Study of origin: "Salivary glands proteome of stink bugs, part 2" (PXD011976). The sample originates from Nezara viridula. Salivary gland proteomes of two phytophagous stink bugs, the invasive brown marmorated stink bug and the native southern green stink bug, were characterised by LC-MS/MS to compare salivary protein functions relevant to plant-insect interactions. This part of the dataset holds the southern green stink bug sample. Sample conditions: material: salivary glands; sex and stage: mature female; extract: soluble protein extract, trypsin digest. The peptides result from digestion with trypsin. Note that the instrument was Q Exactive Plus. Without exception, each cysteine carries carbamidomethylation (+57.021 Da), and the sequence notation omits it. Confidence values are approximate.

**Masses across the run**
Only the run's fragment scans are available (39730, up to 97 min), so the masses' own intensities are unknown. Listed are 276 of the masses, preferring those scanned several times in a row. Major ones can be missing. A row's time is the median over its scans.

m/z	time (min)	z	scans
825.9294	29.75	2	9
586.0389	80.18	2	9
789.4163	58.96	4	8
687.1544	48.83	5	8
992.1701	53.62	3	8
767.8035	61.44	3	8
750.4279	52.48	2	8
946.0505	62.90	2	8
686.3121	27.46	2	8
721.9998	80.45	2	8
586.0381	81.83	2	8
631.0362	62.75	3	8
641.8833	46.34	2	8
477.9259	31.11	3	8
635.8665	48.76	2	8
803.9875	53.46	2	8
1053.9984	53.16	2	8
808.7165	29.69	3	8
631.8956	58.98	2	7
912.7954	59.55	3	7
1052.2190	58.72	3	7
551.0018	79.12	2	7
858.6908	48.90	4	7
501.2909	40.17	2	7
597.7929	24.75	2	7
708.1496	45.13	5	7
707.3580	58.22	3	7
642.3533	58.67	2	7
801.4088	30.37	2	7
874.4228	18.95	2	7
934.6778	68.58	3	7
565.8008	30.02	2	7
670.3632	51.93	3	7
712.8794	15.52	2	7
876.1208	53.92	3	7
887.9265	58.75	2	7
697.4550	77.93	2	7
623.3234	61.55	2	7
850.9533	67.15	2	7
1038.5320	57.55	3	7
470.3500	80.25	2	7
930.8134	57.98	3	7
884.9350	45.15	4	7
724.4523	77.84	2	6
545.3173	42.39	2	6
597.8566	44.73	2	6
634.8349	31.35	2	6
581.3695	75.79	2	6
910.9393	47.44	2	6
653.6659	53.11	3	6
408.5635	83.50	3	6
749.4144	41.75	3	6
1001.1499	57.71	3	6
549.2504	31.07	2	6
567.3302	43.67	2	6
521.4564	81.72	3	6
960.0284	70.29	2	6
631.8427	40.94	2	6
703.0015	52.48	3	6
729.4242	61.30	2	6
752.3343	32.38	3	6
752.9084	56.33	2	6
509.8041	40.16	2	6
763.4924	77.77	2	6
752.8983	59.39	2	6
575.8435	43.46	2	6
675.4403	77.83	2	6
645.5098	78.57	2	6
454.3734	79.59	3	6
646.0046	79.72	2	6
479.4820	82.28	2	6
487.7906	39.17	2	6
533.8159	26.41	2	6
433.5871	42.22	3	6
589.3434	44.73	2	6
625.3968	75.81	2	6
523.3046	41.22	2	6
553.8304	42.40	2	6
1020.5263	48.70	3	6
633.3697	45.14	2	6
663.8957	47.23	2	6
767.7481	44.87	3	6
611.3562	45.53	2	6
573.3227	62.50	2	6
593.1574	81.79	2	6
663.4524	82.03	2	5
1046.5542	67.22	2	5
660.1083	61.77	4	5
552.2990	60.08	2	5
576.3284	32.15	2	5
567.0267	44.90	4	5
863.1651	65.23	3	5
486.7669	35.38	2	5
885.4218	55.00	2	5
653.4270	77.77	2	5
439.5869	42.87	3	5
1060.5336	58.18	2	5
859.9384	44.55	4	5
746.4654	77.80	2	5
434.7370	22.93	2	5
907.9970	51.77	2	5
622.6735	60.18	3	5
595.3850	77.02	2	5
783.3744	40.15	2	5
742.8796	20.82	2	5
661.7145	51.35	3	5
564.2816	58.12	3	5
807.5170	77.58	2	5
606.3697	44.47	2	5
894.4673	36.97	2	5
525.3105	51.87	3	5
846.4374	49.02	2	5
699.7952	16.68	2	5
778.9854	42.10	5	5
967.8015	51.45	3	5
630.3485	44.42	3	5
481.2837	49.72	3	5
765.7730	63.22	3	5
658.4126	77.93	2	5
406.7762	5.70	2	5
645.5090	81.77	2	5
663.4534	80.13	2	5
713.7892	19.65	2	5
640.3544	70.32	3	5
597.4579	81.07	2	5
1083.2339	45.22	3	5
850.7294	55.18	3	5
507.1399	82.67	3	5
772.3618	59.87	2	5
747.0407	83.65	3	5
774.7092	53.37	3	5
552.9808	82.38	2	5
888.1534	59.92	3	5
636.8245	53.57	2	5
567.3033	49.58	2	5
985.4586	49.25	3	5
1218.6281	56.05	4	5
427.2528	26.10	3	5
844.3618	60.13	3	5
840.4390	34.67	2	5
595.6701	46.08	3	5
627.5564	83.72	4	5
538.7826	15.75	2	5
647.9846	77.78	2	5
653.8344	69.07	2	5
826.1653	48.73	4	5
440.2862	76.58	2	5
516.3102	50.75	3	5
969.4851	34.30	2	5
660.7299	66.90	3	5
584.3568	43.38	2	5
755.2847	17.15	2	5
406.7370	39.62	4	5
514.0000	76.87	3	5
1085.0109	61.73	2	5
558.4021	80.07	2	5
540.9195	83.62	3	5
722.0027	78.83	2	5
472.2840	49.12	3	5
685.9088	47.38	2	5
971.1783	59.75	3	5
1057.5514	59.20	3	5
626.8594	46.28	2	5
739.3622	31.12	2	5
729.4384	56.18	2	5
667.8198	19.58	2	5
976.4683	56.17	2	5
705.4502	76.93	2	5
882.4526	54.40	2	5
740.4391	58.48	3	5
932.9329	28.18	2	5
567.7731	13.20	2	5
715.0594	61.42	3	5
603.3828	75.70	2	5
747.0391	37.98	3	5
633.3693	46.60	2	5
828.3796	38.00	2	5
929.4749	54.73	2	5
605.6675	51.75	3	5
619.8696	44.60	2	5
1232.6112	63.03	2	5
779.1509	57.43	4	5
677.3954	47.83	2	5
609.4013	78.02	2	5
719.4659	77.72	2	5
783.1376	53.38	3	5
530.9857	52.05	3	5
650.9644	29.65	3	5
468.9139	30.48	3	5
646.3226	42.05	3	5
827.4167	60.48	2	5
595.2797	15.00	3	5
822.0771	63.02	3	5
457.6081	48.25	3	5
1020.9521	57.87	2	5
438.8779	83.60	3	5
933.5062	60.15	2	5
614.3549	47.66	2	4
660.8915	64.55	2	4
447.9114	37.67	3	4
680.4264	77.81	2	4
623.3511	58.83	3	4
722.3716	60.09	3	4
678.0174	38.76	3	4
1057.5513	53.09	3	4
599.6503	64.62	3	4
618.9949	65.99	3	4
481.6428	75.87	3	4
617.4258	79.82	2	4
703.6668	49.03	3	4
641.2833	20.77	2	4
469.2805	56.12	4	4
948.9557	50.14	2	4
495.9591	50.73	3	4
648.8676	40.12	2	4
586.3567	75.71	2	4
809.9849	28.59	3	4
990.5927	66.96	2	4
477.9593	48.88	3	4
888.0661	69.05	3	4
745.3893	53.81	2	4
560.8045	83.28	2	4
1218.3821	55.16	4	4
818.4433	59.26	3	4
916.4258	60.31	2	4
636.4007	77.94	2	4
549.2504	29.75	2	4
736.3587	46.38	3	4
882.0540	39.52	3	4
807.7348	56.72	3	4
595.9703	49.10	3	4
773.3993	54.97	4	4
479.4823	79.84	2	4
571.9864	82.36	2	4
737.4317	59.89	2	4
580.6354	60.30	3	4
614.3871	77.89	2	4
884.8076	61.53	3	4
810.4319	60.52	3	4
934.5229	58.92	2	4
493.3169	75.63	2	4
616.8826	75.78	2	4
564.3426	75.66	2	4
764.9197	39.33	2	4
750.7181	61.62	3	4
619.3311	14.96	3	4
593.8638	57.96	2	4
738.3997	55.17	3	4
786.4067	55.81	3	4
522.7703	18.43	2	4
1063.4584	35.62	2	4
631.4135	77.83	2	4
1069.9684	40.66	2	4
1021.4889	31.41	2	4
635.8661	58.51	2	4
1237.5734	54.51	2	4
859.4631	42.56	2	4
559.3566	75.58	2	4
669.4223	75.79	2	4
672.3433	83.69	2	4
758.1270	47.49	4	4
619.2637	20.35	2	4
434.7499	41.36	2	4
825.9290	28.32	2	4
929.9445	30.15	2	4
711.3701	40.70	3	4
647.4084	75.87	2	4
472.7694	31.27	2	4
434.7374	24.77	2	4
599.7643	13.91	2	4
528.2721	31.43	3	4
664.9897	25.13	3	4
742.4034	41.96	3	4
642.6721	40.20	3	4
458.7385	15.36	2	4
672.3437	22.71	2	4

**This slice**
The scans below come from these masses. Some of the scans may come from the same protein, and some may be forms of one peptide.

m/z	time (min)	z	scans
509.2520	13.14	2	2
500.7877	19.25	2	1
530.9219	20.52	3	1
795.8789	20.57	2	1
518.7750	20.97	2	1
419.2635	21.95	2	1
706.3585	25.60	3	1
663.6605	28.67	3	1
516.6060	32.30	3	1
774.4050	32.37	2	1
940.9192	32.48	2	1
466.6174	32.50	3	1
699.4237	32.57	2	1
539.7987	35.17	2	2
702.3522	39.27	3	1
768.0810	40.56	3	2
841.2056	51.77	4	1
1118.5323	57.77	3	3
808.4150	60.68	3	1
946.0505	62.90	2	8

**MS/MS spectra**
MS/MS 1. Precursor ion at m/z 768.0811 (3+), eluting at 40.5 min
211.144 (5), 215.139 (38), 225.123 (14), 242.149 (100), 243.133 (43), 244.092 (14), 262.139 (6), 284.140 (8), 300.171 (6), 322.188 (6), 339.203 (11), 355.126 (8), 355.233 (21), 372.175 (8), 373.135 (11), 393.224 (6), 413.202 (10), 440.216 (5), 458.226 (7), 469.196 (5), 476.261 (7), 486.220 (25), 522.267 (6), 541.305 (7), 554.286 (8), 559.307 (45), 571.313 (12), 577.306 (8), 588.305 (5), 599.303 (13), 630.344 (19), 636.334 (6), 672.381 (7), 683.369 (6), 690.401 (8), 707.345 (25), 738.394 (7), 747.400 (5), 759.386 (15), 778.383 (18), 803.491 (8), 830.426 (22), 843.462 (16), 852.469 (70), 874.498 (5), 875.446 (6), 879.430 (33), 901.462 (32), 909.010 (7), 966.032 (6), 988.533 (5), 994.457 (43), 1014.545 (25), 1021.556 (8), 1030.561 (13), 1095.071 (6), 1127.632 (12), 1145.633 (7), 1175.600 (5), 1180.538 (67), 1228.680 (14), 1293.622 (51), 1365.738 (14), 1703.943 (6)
ID: IEENIPLQHTIIAAEAPSLDK
Match confidence: very high
Close rivals: none in contention
Peak assignments:
262.139 y2
559.307 y5
630.344 y6
759.386 y7
830.426 y8
901.462 y9
1014.545 y10
1127.632 y11
1228.680 y12
1365.738 y13
683.369 y13^2+
747.400 y14^2+
1703.943 y16
852.469 y16^2+
909.010 y17^2+
966.032 y18^2+
1030.561 y19^2+
1095.071 y20^2+
243.133 b2
372.175 b3
486.220 b4
599.303 b5
1175.600 b10
588.305 b10^2+
738.394 y14-H2O^2+
843.462 y16-H2O^2+
1021.556 y19-H2O^2+
225.123 b2-H2O
469.196 b4-NH3
636.334 b11-NH3^2+
215.139 a2
458.226 a4
211.144 int IP
242.149 int LQ
244.092 int EN
339.203 int PLQ
355.126 int EEN-H2O
373.135 int EEN
413.202 int PSLD
476.261 int PLQH
577.306 int PLQHT

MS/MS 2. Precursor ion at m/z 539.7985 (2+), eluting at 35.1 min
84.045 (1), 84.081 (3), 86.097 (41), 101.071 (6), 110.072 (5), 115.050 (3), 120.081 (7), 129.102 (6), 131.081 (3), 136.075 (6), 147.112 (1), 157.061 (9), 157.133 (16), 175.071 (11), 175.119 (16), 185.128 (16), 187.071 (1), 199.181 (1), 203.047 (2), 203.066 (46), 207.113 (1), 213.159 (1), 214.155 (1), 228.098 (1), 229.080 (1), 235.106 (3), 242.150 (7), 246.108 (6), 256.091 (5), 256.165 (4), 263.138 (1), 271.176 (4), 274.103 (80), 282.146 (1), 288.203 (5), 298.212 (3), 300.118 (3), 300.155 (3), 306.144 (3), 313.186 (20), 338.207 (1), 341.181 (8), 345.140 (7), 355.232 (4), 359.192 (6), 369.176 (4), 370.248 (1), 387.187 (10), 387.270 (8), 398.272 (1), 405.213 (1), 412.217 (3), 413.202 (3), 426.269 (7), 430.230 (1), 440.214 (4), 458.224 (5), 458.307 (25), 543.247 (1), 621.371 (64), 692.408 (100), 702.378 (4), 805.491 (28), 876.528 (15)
ID: SDALAYAVLR
Match confidence: very high
Close rivals: none in contention
Peak assignments:
175.119 y1
288.203 y2
387.270 y3
458.307 y4
621.371 y5
692.408 y6
805.491 y7
876.528 y8
203.066 b2
274.103 b3
387.187 b4
458.224 b5
271.176 y2-NH3
370.248 y3-NH3
256.091 b3-H2O
369.176 b4-H2O
440.214 b5-H2O
175.071 a2
246.108 a3
359.192 a4
430.230 a5
157.133 int AL-CO
185.128 int AL
187.071 int DA
207.113 int AY-CO
213.159 int VL
235.106 int AY
256.165 int ALA
300.155 int DAL
306.144 int AYA
405.213 int AYAV
86.097 imm. L/I
136.075 imm. Y

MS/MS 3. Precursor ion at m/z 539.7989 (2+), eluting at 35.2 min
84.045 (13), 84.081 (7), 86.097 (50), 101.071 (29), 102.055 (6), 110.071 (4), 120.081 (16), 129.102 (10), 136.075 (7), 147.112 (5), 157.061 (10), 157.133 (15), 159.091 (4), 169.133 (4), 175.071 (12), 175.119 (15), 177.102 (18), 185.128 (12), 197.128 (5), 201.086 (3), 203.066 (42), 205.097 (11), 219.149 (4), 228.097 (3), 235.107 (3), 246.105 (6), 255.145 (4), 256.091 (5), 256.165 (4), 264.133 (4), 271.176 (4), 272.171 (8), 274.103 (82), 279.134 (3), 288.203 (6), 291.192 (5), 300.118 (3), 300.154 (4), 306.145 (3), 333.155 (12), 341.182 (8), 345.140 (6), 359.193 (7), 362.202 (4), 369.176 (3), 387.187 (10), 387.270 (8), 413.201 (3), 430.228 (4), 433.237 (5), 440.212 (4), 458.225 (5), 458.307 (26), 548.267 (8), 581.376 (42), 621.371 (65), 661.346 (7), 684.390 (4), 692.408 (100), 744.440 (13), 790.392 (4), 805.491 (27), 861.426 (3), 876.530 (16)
The same precursor as scan 2 and at about the same time. Recurring here: scan 2's y1, y2, y3, y4, y5, y6, y7 and y8.
ID: SDALAYAVLR
Match confidence: very high
Close rivals: none in contention
Peak assignments:
175.119 y1
288.203 y2
387.270 y3
458.307 y4
621.371 y5
692.408 y6
805.491 y7
876.530 y8
203.066 b2
274.103 b3
387.187 b4
458.225 b5
271.176 y2-NH3
256.091 b3-H2O
369.176 b4-H2O
440.212 b5-H2O
175.071 a2
246.105 a3
359.193 a4
430.228 a5
157.133 int AL-CO
185.128 int AL
235.107 int AY
256.165 int ALA
300.154 int DAL
306.145 int AYA
86.097 imm. L/I
136.075 imm. Y

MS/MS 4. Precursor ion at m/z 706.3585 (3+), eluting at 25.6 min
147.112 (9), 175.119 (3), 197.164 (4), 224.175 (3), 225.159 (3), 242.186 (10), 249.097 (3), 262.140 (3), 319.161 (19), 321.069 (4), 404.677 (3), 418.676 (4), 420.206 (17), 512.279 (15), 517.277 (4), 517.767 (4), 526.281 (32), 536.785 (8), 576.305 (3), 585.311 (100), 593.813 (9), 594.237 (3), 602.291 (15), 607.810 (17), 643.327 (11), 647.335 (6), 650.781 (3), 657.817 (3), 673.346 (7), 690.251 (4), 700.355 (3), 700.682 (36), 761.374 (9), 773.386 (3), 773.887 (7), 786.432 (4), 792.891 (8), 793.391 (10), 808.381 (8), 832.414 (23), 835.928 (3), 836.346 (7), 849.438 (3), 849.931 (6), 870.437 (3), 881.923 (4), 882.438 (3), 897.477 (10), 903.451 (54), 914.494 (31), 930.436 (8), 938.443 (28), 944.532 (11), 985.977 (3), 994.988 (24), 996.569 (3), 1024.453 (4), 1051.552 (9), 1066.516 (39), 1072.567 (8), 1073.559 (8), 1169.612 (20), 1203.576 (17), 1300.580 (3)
ID: KLNSETLQHYAANNLTGDK
Match confidence: very high
Close rivals: none in contention
Peak assignments:
147.112 y1
262.140 y2
319.161 y3
420.206 y4
647.335 y6
761.374 y7
832.414 y8
903.451 y9
1066.516 y10
1203.576 y11
602.291 y11^2+
773.386 y14^2+
938.443 y17^2+
994.988 y18^2+
242.186 b2
673.346 b6
786.432 b7
914.494 b8
1051.552 b9
526.281 b9^2+
607.810 b10^2+
643.327 b11^2+
792.891 b14^2+
849.438 b15^2+
985.977 b18^2+
224.175 b2-H2O
225.159 b2-NH3
897.477 b8-NH3
517.277 b9-H2O^2+
517.767 b9-NH3^2+
700.355 p-H2O^3+
700.682 p-NH3^3+
793.391 b14^2+ isotope

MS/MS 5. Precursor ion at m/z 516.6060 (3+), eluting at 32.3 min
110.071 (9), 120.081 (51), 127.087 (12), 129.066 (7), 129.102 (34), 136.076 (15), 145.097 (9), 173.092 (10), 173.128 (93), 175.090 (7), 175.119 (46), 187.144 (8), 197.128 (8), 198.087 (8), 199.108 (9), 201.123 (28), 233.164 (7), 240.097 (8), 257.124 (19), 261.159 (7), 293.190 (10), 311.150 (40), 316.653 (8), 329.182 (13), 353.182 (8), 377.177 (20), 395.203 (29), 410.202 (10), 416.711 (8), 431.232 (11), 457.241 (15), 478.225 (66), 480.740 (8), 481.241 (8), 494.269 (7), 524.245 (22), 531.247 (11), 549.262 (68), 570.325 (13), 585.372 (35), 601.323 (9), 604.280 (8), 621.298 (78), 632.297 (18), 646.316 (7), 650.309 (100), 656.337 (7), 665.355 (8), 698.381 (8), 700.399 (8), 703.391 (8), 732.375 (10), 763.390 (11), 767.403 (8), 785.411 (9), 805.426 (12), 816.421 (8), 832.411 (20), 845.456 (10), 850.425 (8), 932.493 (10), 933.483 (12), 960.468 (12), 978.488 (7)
ID: SLQQIGASLTATSDR
Match confidence: very high
Close rivals: none in contention
Peak assignments:
175.119 y1
377.177 y3
478.225 y4
549.262 y5
650.309 y6
763.390 y7
850.425 y8
978.488 y10
201.123 b2
329.182 b3
457.241 b4
570.325 b5
698.381 b7
785.411 b8
531.247 y5-H2O
632.297 y6-H2O
316.653 y6-H2O^2+
832.411 y8-H2O
416.711 y8-H2O^2+
960.468 y10-H2O
480.740 y10-H2O^2+
767.403 b8-H2O
173.128 a2
129.066 int GA
145.097 int TA-CO
173.092 int TA
257.124 int QQ
481.241 y10-H2O^2+ isotope

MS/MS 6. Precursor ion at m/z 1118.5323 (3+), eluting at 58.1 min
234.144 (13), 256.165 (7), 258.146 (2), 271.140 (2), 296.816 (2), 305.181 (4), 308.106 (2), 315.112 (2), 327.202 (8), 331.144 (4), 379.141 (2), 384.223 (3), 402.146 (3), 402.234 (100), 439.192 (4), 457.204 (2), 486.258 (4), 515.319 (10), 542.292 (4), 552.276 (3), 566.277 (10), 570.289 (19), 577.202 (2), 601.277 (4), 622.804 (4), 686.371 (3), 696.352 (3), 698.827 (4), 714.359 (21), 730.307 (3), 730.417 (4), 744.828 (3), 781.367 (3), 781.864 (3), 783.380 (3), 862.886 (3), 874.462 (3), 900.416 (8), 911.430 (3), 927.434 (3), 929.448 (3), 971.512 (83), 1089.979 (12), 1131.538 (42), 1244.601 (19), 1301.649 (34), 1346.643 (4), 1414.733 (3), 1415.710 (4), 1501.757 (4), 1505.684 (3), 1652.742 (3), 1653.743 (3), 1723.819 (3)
ID: AAIAGCGISQSDLTCFAESLGLCPGSGSALPASK
Match confidence: very high
Close rivals: none in contention
Peak assignments:
234.144 y2
305.181 y3
402.234 y4
515.319 y5
874.462 y10
971.512 y11
486.258 y11^2+
1131.538 y12
566.277 y12^2+
1301.649 y14
1414.733 y15
1501.757 y16
256.165 b3
327.202 b4
384.223 b5
601.277 b7
714.359 b8
929.448 b10
1244.601 b13
1505.684 b15
1652.742 b16
696.352 b8-H2O
783.380 b9-H2O
911.430 b10-H2O
258.146 int GIS
308.106 int CF
315.112 int CPG
331.144 int CGI
379.141 int CFA
402.146 int CPGS
457.204 int PGSGSA
1653.743 b16 isotope

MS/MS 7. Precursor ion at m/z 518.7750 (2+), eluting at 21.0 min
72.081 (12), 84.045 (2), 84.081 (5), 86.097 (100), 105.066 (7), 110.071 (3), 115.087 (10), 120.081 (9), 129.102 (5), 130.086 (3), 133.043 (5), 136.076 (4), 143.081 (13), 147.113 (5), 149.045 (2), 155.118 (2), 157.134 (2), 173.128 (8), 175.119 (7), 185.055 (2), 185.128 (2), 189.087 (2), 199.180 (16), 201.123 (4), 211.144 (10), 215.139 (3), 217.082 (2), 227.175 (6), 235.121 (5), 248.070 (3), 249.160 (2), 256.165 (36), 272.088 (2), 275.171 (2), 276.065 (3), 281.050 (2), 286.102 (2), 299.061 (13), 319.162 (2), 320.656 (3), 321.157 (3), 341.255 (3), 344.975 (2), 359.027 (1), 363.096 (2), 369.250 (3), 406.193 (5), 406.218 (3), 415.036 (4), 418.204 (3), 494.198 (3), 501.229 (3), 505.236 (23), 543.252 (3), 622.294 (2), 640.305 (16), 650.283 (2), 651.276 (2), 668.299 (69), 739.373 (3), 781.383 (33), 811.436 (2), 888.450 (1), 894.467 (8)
ID: AALLYSNER
Match confidence: very high
Close rivals: none in contention
Peak assignments:
175.119 y1
418.204 y3
505.236 y4
668.299 y5
781.383 y6
894.467 y7
143.081 b2
256.165 b3
369.250 b4
650.283 y5-H2O
651.276 y5-NH3
115.087 a2
341.255 a4
157.134 int AL-CO
185.128 int AL
199.180 int LL-CO
227.175 int LL
84.045 imm. E-H2O
86.097 imm. L/I
136.076 imm. Y
Likely interfering peptide: LSCDTSFVPHSGDK [z=3] - y1 147.113, b2 201.123, y3 319.162, y4 406.193, y5 543.252, y6 640.305, y7 739.373

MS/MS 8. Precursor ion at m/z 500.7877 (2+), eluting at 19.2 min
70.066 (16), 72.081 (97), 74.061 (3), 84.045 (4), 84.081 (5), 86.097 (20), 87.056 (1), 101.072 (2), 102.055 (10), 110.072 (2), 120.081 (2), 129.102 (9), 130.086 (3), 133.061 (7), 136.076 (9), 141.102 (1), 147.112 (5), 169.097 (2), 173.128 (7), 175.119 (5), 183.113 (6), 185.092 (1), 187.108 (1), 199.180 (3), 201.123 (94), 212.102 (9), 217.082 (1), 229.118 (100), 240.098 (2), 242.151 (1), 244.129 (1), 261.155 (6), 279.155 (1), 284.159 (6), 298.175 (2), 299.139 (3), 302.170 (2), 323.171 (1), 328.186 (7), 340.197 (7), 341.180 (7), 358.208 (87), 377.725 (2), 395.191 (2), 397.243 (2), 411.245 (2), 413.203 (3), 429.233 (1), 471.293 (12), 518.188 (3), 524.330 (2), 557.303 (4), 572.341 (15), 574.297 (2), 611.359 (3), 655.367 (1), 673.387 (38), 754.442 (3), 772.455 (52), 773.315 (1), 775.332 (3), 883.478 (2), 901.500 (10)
ID: VEVTTLPNK
Match confidence: very high
Close rivals: none in contention
Peak assignments:
147.112 y1
261.155 y2
358.208 y3
471.293 y4
572.341 y5
673.387 y6
772.455 y7
901.500 y8
229.118 b2
328.186 b3
429.233 b4
129.102 y1-H2O
130.086 y1-NH3
244.129 y2-NH3
340.197 y3-H2O
341.180 y3-NH3
754.442 y7-H2O
377.725 y7-H2O^2+
201.123 a2
212.102 int PN
284.159 int VTT-H2O
302.170 int VTT
70.066 imm. P
72.081 imm. V
74.061 imm. T
84.045 imm. E-H2O
84.081 imm. K-NH3
86.097 imm. L/I
87.056 imm. N
102.055 imm. E

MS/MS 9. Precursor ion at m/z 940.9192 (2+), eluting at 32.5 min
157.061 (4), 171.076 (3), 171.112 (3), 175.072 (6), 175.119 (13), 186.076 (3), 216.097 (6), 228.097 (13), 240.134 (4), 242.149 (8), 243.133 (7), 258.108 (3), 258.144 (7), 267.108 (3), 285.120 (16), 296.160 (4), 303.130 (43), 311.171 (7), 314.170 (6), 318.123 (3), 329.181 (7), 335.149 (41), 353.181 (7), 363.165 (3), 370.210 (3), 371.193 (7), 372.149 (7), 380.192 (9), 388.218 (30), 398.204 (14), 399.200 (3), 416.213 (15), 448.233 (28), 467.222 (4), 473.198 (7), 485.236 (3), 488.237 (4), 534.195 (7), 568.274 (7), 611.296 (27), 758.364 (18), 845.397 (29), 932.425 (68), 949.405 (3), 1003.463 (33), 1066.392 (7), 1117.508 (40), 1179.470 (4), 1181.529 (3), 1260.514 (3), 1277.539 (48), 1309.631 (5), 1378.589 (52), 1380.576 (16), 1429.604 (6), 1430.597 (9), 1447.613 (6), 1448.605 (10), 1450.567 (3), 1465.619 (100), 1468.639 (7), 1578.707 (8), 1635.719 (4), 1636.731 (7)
ID: SSAGLSTCNASSFYICR
Match confidence: very high
Close rivals: none in contention
Peak assignments:
175.119 y1
335.149 y2
448.233 y3
611.296 y4
758.364 y5
845.397 y6
932.425 y7
1003.463 y8
1117.508 y9
1277.539 y10
1378.589 y11
1465.619 y12
1578.707 y13
1635.719 y14
175.072 b2
303.130 b4
416.213 b5
949.405 b10
318.123 y2-NH3
1260.514 y10-NH3
1447.613 y12-H2O
157.061 b2-H2O
228.097 b3-H2O
285.120 b4-H2O
398.204 b5-H2O
485.236 b6-H2O
388.218 a5
171.112 int GL
216.097 int SAG
240.134 int GLS-H2O
242.149 int AGL
258.144 int GLS
329.181 int SAGL
1448.605 y12-H2O isotope

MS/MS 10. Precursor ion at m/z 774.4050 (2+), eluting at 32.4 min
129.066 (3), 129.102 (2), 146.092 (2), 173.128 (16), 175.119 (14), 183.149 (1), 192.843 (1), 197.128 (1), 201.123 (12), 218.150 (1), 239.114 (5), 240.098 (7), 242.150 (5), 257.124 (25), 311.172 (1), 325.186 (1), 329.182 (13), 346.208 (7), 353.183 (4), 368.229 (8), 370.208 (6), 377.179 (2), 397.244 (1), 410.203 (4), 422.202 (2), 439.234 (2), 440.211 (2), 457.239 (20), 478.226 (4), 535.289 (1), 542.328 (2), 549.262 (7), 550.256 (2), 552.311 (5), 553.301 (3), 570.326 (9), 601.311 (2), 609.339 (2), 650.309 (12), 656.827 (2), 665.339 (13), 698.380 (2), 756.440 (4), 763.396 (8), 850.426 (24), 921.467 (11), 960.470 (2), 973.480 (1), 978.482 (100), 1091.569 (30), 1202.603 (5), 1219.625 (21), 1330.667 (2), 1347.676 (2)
The same neutral mass as scan 5, in a different charge state and at about the same time. The peaks in common include scan 5's y1, y3, y4, y5, y6, y7, y8 and y10.
ID: SLQQIGASLTATSDR
Match confidence: very high
Close rivals: none in contention
Peak assignments:
175.119 y1
377.179 y3
478.226 y4
549.262 y5
650.309 y6
763.396 y7
850.426 y8
921.467 y9
978.482 y10
1091.569 y11
1219.625 y12
1347.676 y13
201.123 b2
329.182 b3
457.239 b4
570.326 b5
698.380 b7
960.470 y10-H2O
1202.603 y12-NH3
601.311 y12-H2O^2+
1330.667 y13-NH3
665.339 y13-H2O^2+
311.172 b3-H2O
439.234 b4-H2O
440.211 b4-NH3
552.311 b5-H2O
553.301 b5-NH3
609.339 b6-H2O
173.128 a2
542.328 a5
129.066 int GA
242.150 int LQ
257.124 int QQ
370.208 int LQQ

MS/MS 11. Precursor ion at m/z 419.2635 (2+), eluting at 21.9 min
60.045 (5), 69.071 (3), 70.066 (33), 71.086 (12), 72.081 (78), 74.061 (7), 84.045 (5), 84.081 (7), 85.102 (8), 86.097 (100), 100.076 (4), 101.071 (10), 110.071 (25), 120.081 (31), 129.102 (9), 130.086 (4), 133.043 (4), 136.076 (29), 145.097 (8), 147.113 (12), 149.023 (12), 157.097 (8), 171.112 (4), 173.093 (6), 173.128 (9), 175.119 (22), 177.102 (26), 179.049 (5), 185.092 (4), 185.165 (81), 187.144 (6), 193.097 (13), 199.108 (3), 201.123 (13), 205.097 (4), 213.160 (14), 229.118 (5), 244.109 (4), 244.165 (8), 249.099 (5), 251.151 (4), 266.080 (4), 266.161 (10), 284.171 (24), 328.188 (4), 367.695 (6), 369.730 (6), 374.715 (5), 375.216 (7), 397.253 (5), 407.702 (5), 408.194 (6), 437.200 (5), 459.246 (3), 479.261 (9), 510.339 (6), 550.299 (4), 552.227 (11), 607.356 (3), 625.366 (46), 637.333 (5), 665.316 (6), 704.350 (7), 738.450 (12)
ID: VIDLIHK
Match confidence: very high
Close rivals: none in contention
Peak assignments:
147.113 y1
284.171 y2
397.253 y3
510.339 y4
625.366 y5
738.450 y6
369.730 y6^2+
213.160 b2
328.188 b3
129.102 y1-H2O
130.086 y1-NH3
266.161 y2-H2O
607.356 y5-H2O
185.165 a2
201.123 int ID-CO
229.118 int ID
251.151 int IH
479.261 int DLIH
72.081 imm. V
84.081 imm. K-NH3
86.097 imm. L/I
110.071 imm. H

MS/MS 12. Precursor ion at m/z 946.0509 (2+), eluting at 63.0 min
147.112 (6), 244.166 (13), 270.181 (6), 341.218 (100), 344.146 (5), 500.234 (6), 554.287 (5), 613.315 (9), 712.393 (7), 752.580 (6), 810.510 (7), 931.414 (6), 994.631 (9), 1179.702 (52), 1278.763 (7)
ID: GLVDDLVGQALLVTGVPPK
Match confidence: very high
Close rivals: none in contention
Peak assignments:
147.112 y1
244.166 y2
341.218 y3
810.510 y8
994.631 y10
1179.702 y12
1278.763 y13
270.181 b3
500.234 b5
613.315 b6
712.393 b7
344.146 int DDL

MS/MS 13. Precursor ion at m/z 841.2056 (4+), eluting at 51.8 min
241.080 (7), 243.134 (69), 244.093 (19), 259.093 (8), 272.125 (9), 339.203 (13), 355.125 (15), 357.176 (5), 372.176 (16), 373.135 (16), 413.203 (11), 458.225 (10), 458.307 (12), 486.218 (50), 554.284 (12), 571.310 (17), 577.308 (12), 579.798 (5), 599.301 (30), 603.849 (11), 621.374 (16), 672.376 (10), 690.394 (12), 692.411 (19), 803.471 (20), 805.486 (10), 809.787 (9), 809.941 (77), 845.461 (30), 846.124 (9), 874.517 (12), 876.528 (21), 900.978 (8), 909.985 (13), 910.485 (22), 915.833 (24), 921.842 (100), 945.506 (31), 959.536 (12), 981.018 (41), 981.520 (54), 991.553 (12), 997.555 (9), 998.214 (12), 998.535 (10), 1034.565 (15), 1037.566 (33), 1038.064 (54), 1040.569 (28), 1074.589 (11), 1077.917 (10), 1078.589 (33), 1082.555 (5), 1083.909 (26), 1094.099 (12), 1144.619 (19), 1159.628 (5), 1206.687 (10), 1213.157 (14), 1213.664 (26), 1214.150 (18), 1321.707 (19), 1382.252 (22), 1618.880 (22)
Compared with scan 1, this peptide measures about 1059.57 Da heavier. The peaks in common include scan 1's b2, b3, b4 and b5. Moved by the same mass, divided by the ion's charge: scan 1's y2 to 1321.707 (y12 here), y5 to 1618.880 (y15 here), y13^2+ to 1213.157 (y23^2+ here), y16^2+ to 1382.252 (y26^2+ here).
ID: IEENIPLQHTIIAAEAPSLDKSDALAYAVLR
Match confidence: very high
Close rivals: none in contention
Peak assignments:
458.307 y4
621.374 y5
692.411 y6
805.486 y7
876.528 y8
991.553 y9
1078.589 y10
1206.687 y11
603.849 y11^2+
1321.707 y12
1618.880 y15
809.941 y15^2+
845.461 y16^2+
909.985 y17^2+
945.506 y18^2+
981.018 y19^2+
1037.566 y20^2+
1094.099 y21^2+
1144.619 y22^2+
1213.157 y23^2+
1382.252 y26^2+
921.842 y26^3+
959.536 y27^3+
997.555 y28^3+
1040.569 y29^3+
243.134 b2
372.176 b3
486.218 b4
599.301 b5
900.978 y17-H2O^2+
579.798 b10-NH3^2+
458.225 a4
571.310 a5
241.080 int EE-H2O
244.093 int EN
259.093 int EE
272.125 int AAE
339.203 int PLQ
355.125 int EEN-H2O
357.176 int ENI
373.135 int EEN
413.203 int PSLD
577.308 int PLQHT
690.394 int PLQHTI
910.485 y17^2+ isotope
981.520 y19^2+ isotope
1038.064 y20^2+ isotope
1213.664 y23^2+ isotope

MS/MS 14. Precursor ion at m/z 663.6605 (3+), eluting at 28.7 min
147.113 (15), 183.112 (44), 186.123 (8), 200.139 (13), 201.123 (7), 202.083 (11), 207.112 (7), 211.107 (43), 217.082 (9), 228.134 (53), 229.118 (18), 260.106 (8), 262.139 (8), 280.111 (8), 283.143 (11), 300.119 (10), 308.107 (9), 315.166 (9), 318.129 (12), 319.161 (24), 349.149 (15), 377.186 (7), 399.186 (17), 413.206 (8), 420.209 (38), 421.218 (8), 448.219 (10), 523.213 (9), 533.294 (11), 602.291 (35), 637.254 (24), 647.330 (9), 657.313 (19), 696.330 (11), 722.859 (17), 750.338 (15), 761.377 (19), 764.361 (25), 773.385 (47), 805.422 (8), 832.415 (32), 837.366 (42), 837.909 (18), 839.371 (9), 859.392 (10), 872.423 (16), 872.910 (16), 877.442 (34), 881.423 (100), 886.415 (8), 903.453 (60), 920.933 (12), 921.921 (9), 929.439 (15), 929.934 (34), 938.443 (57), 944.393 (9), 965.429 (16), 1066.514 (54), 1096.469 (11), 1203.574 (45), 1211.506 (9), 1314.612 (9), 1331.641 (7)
Relative to scan 4, the neutral mass is about 128.09 Da lighter. The peaks in common include scan 4's y7, y8, y9, y10, y11, y11^2+, y14^2+ and y17^2+.
ID: LNSETLQHYAANNLTGDK
Match confidence: very high
Close rivals: none in contention
Peak assignments:
147.113 y1
262.139 y2
319.161 y3
420.209 y4
533.294 y5
647.330 y6
761.377 y7
832.415 y8
903.453 y9
1066.514 y10
1203.574 y11
602.291 y11^2+
1331.641 y12
722.859 y13^2+
773.385 y14^2+
837.909 y15^2+
881.423 y16^2+
938.443 y17^2+
228.134 b2
315.166 b3
1314.612 y12-NH3
657.313 y12-H2O^2+
872.423 y16-H2O^2+
872.910 y16-NH3^2+
929.439 y17-H2O^2+
929.934 y17-NH3^2+
211.107 b2-NH3
200.139 a2
202.083 int NS
217.082 int SE
300.119 int SET-H2O
318.129 int SET

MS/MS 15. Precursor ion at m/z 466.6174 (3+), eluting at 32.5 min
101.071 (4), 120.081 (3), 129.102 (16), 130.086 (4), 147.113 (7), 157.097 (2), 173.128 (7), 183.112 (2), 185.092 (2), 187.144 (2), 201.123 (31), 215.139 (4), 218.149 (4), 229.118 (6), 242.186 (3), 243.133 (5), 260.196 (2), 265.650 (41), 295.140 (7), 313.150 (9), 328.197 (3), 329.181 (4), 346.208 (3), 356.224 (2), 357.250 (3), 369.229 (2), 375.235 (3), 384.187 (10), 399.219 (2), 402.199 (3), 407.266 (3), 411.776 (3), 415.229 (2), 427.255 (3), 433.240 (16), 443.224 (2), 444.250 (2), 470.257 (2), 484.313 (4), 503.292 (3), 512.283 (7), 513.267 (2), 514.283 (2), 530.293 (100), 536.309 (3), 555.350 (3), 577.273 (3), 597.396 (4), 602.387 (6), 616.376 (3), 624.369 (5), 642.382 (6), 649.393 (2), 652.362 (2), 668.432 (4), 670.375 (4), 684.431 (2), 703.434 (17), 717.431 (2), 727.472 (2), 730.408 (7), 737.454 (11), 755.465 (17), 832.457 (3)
ID: IKIELASLPSQAK
Match confidence: very high
Close rivals: none in contention
Peak assignments:
147.113 y1
218.149 y2
346.208 y3
433.240 y4
530.293 y5
265.650 y5^2+
730.408 y7
242.186 b2
484.313 b4
597.396 b5
668.432 b6
755.465 b7
129.102 y1-H2O
130.086 y1-NH3
201.123 y2-NH3
328.197 y3-H2O
329.181 y3-NH3
415.229 y4-H2O
512.283 y5-H2O
513.267 y5-NH3
737.454 b7-H2O
369.229 b7-H2O^2+
727.472 a7
157.097 int PS-CO
185.092 int PS
215.139 int IE-CO
243.133 int IE
295.140 int PSQ-H2O
313.150 int PSQ
384.187 int PSQA
427.255 int IELA
101.071 imm. Q

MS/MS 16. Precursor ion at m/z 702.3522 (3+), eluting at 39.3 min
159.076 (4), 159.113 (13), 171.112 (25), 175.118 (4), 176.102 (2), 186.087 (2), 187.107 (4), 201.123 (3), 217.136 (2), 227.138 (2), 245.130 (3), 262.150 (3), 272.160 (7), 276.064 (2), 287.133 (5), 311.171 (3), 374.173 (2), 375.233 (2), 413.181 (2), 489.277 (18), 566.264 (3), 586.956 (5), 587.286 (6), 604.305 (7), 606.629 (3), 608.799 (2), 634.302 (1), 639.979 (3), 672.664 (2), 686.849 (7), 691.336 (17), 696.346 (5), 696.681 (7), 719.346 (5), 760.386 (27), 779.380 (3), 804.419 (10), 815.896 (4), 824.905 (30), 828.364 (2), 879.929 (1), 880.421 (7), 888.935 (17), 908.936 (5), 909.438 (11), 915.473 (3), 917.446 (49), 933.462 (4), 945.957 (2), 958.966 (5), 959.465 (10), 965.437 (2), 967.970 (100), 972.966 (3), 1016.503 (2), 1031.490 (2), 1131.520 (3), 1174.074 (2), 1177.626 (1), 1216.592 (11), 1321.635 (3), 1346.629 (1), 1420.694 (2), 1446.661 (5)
ID: AVTGQEFRPWELSDNISR
Match confidence: very high
Close rivals: none in contention
Peak assignments:
175.118 y1
262.150 y2
375.233 y3
489.277 y4
604.305 y5
691.336 y6
804.419 y7
933.462 y8
1216.592 y10
608.799 y10^2+
686.849 y11^2+
760.386 y12^2+
824.905 y13^2+
888.935 y14^2+
917.446 y15^2+
967.970 y16^2+
171.112 b2
272.160 b3
815.896 y13-H2O^2+
879.929 y14-H2O^2+
880.421 y14-NH3^2+
908.936 y15-NH3^2+
958.966 y16-H2O^2+
311.171 b4-H2O
696.346 p-H2O^3+
696.681 p-NH3^3+
159.076 int TG
186.087 int GQ
201.123 int VT
287.133 int TGQ
413.181 int PWE
909.438 y15-NH3^2+ isotope
959.465 y16-H2O^2+ isotope

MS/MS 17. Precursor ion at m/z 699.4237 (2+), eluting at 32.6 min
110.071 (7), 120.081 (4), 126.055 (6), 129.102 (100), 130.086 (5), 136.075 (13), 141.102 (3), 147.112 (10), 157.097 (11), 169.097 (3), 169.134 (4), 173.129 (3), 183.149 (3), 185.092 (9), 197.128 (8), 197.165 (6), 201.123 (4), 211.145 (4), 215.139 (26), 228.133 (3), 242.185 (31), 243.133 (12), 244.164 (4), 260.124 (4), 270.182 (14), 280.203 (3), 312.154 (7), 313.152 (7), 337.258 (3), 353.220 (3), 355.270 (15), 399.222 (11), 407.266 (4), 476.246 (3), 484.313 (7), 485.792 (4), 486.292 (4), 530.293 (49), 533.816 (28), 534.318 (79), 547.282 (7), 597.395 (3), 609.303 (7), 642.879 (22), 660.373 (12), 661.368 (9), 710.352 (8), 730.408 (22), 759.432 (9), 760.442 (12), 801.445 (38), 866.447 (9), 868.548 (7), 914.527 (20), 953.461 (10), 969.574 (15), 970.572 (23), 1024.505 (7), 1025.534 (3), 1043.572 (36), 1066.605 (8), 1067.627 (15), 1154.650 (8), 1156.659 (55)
The same neutral mass as scan 15, at another charge and at about the same time. Shared peaks include scan 15's b2, b4, b5, y1, y5 and y7.
ID: IKIELASLPSQAK
Match confidence: very high
Close rivals: none in contention
Peak assignments:
147.112 y1
530.293 y5
730.408 y7
801.445 y8
914.527 y9
1043.572 y10
1156.659 y11
642.879 y12^2+
242.185 b2
355.270 b3
484.313 b4
597.395 b5
868.548 b8
129.102 y1-H2O
130.086 y1-NH3
201.123 y2-NH3
337.258 b3-H2O
313.152 int PSQ

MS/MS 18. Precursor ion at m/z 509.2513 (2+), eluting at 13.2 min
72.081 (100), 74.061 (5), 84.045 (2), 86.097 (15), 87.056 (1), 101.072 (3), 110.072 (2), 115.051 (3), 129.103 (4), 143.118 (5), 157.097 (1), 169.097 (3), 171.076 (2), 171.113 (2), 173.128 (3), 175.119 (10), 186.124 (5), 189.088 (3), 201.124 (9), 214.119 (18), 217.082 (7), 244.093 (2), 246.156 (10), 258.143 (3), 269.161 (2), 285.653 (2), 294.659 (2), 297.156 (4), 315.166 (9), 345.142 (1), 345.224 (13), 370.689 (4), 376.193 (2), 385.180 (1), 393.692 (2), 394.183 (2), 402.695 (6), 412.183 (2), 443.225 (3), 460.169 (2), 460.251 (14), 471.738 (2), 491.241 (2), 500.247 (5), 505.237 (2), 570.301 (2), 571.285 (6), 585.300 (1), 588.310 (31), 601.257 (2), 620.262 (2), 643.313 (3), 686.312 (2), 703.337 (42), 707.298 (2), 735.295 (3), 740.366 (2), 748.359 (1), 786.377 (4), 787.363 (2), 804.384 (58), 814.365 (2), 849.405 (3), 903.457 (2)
ID: GGVTDQDVAR
Match confidence: very high
Close rivals: none in contention
Peak assignments:
175.119 y1
246.156 y2
345.224 y3
460.251 y4
588.310 y5
294.659 y5^2+
703.337 y6
804.384 y7
402.695 y7^2+
903.457 y8
115.051 b2
214.119 b3
315.166 b4
443.225 y4-NH3
570.301 y5-H2O
571.285 y5-NH3
285.653 y5-H2O^2+
686.312 y6-NH3
786.377 y7-H2O
787.363 y7-NH3
393.692 y7-H2O^2+
394.183 y7-NH3^2+
471.738 y9-H2O^2+
297.156 b4-H2O
412.183 b5-H2O
87.056 a2
186.124 a3
500.247 p-H2O^2+
129.103 int GV-CO
143.118 int VA-CO
157.097 int GV
171.113 int VA
173.128 int VT-CO
189.088 int TD-CO
201.124 int VT
217.082 int TD
244.093 int DQ
258.143 int GVT
345.142 int TDQ
460.169 int TDQD
72.081 imm. V
74.061 imm. T
84.045 imm. Q-NH3
101.072 imm. Q
Likely interfering peptide: IPDHETVDDESNR [z=3] - y3 376.193, y4 505.237, y5 620.262, y6 735.295

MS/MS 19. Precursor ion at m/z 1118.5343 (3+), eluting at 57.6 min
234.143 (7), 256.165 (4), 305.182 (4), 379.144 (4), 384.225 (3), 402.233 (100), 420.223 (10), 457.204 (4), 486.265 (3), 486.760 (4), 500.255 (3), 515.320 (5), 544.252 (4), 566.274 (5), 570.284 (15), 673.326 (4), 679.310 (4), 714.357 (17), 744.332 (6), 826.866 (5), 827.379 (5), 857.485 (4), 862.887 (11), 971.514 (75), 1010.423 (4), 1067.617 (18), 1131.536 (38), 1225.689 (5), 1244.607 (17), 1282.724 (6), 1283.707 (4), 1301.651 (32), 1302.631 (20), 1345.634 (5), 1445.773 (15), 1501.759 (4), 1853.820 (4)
The same precursor as scan 6. The peaks in common include that scan's y4, y5, y11, y11^2+, y12, y12^2+, y14 and y16.
ID: AAIAGCGISQSDLTCFAESLGLCPGSGSALPASK
Match confidence: high
Close rivals: none in contention
Peak assignments:
234.143 y2
305.182 y3
402.233 y4
515.320 y5
971.514 y11
486.265 y11^2+
1131.536 y12
566.274 y12^2+
1301.651 y14
1501.759 y16
256.165 b3
384.225 b5
544.252 b6
714.357 b8
1244.607 b13
1345.634 b14
379.144 int CFA
457.204 int PGSGSA

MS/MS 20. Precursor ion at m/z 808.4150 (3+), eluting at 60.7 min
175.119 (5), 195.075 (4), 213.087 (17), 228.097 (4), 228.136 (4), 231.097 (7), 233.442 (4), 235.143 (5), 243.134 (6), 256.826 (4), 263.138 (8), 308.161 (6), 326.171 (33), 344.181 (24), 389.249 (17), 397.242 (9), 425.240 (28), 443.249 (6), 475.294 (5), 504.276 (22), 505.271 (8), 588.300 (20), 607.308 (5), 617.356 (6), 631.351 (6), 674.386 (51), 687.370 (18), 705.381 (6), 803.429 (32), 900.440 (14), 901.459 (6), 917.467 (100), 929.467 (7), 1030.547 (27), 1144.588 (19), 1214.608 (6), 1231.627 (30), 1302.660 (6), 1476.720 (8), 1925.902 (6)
ID: ETIVYVLESSASNINEGLDTLR
Match confidence: very high
Close rivals: none in contention
Peak assignments:
175.119 y1
389.249 y3
504.276 y4
617.356 y5
674.386 y6
803.429 y7
917.467 y8
1030.547 y9
1144.588 y10
1231.627 y11
1302.660 y12
1476.720 y14
231.097 b2
344.181 b3
443.249 b4
705.381 b6
900.440 y8-NH3
1214.608 y11-NH3
607.308 y11-H2O^2+
213.087 b2-H2O
326.171 b3-H2O
425.240 b4-H2O
588.300 b5-H2O
687.370 b6-H2O
228.136 int NI
235.143 int VY-CO
243.134 int LE
263.138 int VY
475.294 int IVYV

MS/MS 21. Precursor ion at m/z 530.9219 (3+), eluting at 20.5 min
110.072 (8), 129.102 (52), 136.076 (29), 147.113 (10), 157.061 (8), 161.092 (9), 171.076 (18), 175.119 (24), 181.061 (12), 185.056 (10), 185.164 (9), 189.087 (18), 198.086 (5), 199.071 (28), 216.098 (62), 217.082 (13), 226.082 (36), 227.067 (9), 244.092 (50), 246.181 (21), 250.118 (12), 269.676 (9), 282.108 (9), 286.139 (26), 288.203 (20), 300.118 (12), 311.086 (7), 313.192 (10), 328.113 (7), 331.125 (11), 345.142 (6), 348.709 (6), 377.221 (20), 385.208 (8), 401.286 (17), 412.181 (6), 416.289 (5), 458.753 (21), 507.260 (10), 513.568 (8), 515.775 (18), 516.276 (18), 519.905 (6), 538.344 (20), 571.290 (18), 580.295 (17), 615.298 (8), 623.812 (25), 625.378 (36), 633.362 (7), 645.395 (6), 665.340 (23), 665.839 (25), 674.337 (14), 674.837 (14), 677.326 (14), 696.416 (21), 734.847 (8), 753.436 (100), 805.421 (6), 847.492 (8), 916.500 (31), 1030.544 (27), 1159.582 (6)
ID: NETSENYGASHILR
Match confidence: very high
Close rivals: none in contention
Peak assignments:
175.119 y1
288.203 y2
401.286 y3
538.344 y4
269.676 y4^2+
625.378 y5
313.192 y5^2+
696.416 y6
348.709 y6^2+
753.436 y7
377.221 y7^2+
916.500 y8
458.753 y8^2+
1030.544 y9
515.775 y9^2+
1159.582 y10
580.295 y10^2+
623.812 y11^2+
674.337 y12^2+
244.092 b2
345.142 b3
507.260 y9-NH3^2+
571.290 y10-H2O^2+
615.298 y11-NH3^2+
226.082 b2-H2O
227.067 b2-NH3
328.113 b3-NH3
216.098 a2
161.092 int TS-CO
171.076 int TS-H2O
189.087 int TS
199.071 int SE-H2O
217.082 int SE
331.125 int SEN
110.072 imm. H
136.076 imm. Y
516.276 y9^2+ isotope
674.837 y12^2+ isotope

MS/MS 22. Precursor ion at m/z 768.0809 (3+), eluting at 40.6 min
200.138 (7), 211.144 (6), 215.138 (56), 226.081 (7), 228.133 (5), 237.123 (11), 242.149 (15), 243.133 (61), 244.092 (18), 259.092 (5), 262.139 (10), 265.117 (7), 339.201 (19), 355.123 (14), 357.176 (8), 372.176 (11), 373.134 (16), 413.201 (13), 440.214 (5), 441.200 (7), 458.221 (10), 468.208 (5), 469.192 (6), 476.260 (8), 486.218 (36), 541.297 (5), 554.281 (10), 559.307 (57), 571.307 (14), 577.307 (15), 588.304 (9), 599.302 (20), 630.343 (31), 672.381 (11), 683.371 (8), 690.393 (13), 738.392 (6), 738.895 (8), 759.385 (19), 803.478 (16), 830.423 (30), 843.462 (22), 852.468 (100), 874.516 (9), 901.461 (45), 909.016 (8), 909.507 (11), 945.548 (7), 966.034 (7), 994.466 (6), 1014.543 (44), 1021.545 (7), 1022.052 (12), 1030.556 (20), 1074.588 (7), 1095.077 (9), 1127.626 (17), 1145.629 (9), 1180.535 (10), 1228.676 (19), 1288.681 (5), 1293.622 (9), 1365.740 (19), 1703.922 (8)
Same precursor as scan 1 and at about the same time. The peaks in common include scan 1's y13, y13^2+, y16, y16^2+, y17^2+, y18^2+, y19^2+ and y20^2+.
ID: IEENIPLQHTIIAAEAPSLDK
Match confidence: very high
Close rivals: none in contention
Peak assignments:
262.139 y2
559.307 y5
630.343 y6
759.385 y7
830.423 y8
901.461 y9
1014.543 y10
1127.626 y11
1228.676 y12
1365.740 y13
683.371 y13^2+
1703.922 y16
852.468 y16^2+
909.016 y17^2+
966.034 y18^2+
1030.556 y19^2+
1095.077 y20^2+
243.133 b2
372.176 b3
486.218 b4
599.302 b5
588.304 b10^2+
1288.681 b11
541.297 y5-H2O
738.392 y14-H2O^2+
843.462 y16-H2O^2+
1021.545 y19-H2O^2+
468.208 b4-H2O
469.192 b4-NH3
215.138 a2
458.221 a4
571.307 a5
200.138 int NI-CO
211.144 int IP
226.081 int EN-H2O
228.133 int NI
242.149 int LQ
244.092 int EN
259.092 int EE
339.201 int PLQ
355.123 int EEN-H2O
357.176 int ENI
373.134 int EEN
413.201 int PSLD
476.260 int PLQH
577.307 int PLQHT
690.393 int PLQHTI
738.895 y14-H2O^2+ isotope
1022.052 y19-H2O^2+ isotope

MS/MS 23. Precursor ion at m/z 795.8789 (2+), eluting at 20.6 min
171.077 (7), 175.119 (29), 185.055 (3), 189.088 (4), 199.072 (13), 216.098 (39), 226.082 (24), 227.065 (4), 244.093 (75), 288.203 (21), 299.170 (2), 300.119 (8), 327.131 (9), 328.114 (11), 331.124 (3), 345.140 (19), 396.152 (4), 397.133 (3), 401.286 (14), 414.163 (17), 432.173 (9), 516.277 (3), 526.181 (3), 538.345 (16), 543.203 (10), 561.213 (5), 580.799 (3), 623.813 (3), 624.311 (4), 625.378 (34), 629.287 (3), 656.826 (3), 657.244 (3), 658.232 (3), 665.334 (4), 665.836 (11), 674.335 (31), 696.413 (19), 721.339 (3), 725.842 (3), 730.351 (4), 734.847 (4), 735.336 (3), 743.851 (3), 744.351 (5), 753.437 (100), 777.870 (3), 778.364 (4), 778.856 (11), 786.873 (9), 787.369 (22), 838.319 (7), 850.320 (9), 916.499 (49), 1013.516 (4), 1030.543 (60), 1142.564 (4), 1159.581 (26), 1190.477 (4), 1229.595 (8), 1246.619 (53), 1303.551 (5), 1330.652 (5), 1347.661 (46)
The same neutral mass as scan 21, at another charge and at about the same time. Recurring here: scan 21's y5, y6, y7, y8, y9, y10, y11^2+ and y12^2+.
ID: NETSENYGASHILR
Match confidence: very high
Close rivals: none in contention
Peak assignments:
175.119 y1
288.203 y2
401.286 y3
538.345 y4
625.378 y5
696.413 y6
753.437 y7
916.499 y8
1030.543 y9
1159.581 y10
1246.619 y11
623.813 y11^2+
1347.661 y12
674.335 y12^2+
244.093 b2
345.140 b3
432.173 b4
561.213 b5
838.319 b7
1190.477 b11
1303.551 b12
1013.516 y9-NH3
1142.564 y10-NH3
1229.595 y11-NH3
1330.652 y12-NH3
665.334 y12-H2O^2+
730.351 y13-NH3^2+
226.082 b2-H2O
227.065 b2-NH3
327.131 b3-H2O
328.114 b3-NH3
414.163 b4-H2O
543.203 b5-H2O
657.244 b6-H2O
658.232 b6-NH3
216.098 a2
786.873 p-H2O^2+
787.369 p-NH3^2+
171.077 int TS-H2O
189.088 int TS
331.124 int SEN
624.311 y11^2+ isotope

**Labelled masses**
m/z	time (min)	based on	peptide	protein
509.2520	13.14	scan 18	GGVTDQDVAR	Cytochrome b-c1 complex subunit 2, mitochondrial (A0A9P0HBH9)
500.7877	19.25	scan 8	VEVTTLPNK	Cytochrome b-c1 complex subunit 2, mitochondrial (A0A9P0HBH9)
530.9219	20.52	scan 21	NETSENYGASHILR	Cytochrome b-c1 complex subunit 2, mitochondrial (A0A9P0HBH9)
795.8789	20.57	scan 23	NETSENYGASHILR	Cytochrome b-c1 complex subunit 2, mitochondrial (A0A9P0HBH9)
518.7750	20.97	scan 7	AALLYSNER	Cytochrome b-c1 complex subunit 2, mitochondrial (A0A9P0HBH9)
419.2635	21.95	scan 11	VIDLIHK	Cytochrome b-c1 complex subunit 2, mitochondrial (A0A9P0HBH9)
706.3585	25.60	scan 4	KLNSETLQHYAANNLTGDK	Cytochrome b-c1 complex subunit 2, mitochondrial (A0A9P0HBH9)
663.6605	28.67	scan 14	LNSETLQHYAANNLTGDK	Cytochrome b-c1 complex subunit 2, mitochondrial (A0A9P0HBH9)
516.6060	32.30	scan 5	SLQQIGASLTATSDR	Cytochrome b-c1 complex subunit 2, mitochondrial (A0A9P0HBH9)
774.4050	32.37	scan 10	SLQQIGASLTATSDR	Cytochrome b-c1 complex subunit 2, mitochondrial (A0A9P0HBH9)
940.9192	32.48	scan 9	SSAGLSTCNASSFYICR	Cytochrome b-c1 complex subunit 2, mitochondrial (A0A9P0HBH9)
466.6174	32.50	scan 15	IKIELASLPSQAK	Cytochrome b-c1 complex subunit 2, mitochondrial (A0A9P0HBH9)
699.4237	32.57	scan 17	IKIELASLPSQAK	Cytochrome b-c1 complex subunit 2, mitochondrial (A0A9P0HBH9)
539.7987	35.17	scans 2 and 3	SDALAYAVLR	Cytochrome b-c1 complex subunit 2, mitochondrial (A0A9P0HBH9)
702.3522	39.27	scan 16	AVTGQEFRPWELSDNISR	Cytochrome b-c1 complex subunit 2, mitochondrial (A0A9P0HBH9)
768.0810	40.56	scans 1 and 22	IEENIPLQHTIIAAEAPSLDK	Cytochrome b-c1 complex subunit 2, mitochondrial (A0A9P0HBH9)
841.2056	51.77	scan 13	IEENIPLQHTIIAAEAPSLDKSDALAYAVLR	Cytochrome b-c1 complex subunit 2, mitochondrial (A0A9P0HBH9)
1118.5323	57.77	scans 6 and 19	AAIAGCGISQSDLTCFAESLGLCPGSGSALPASK	Cytochrome b-c1 complex subunit 2, mitochondrial (A0A9P0HBH9)
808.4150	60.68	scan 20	ETIVYVLESSASNINEGLDTLR	Cytochrome b-c1 complex subunit 2, mitochondrial (A0A9P0HBH9)
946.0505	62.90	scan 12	GLVDDLVGQALLVTGVPPK	Cytochrome b-c1 complex subunit 2, mitochondrial (A0A9P0HBH9)

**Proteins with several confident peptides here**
- Scans 1, 2, 3, 4, 5, 6, 7, 8, 9, 10, 11, 12, 13, 14, 15, 16, 17, 18, 19, 20, 21, 22 and 23: 17 peptides of Cytochrome b-c1 complex subunit 2, mitochondrial (NEZAVI_LOCUS8330, A0A9P0HBH9). These scans cover residues 34-42, 68-135, 137-174, 194-246, 254-284, 349-358, 365-373 and 376-394 of its 440 residues.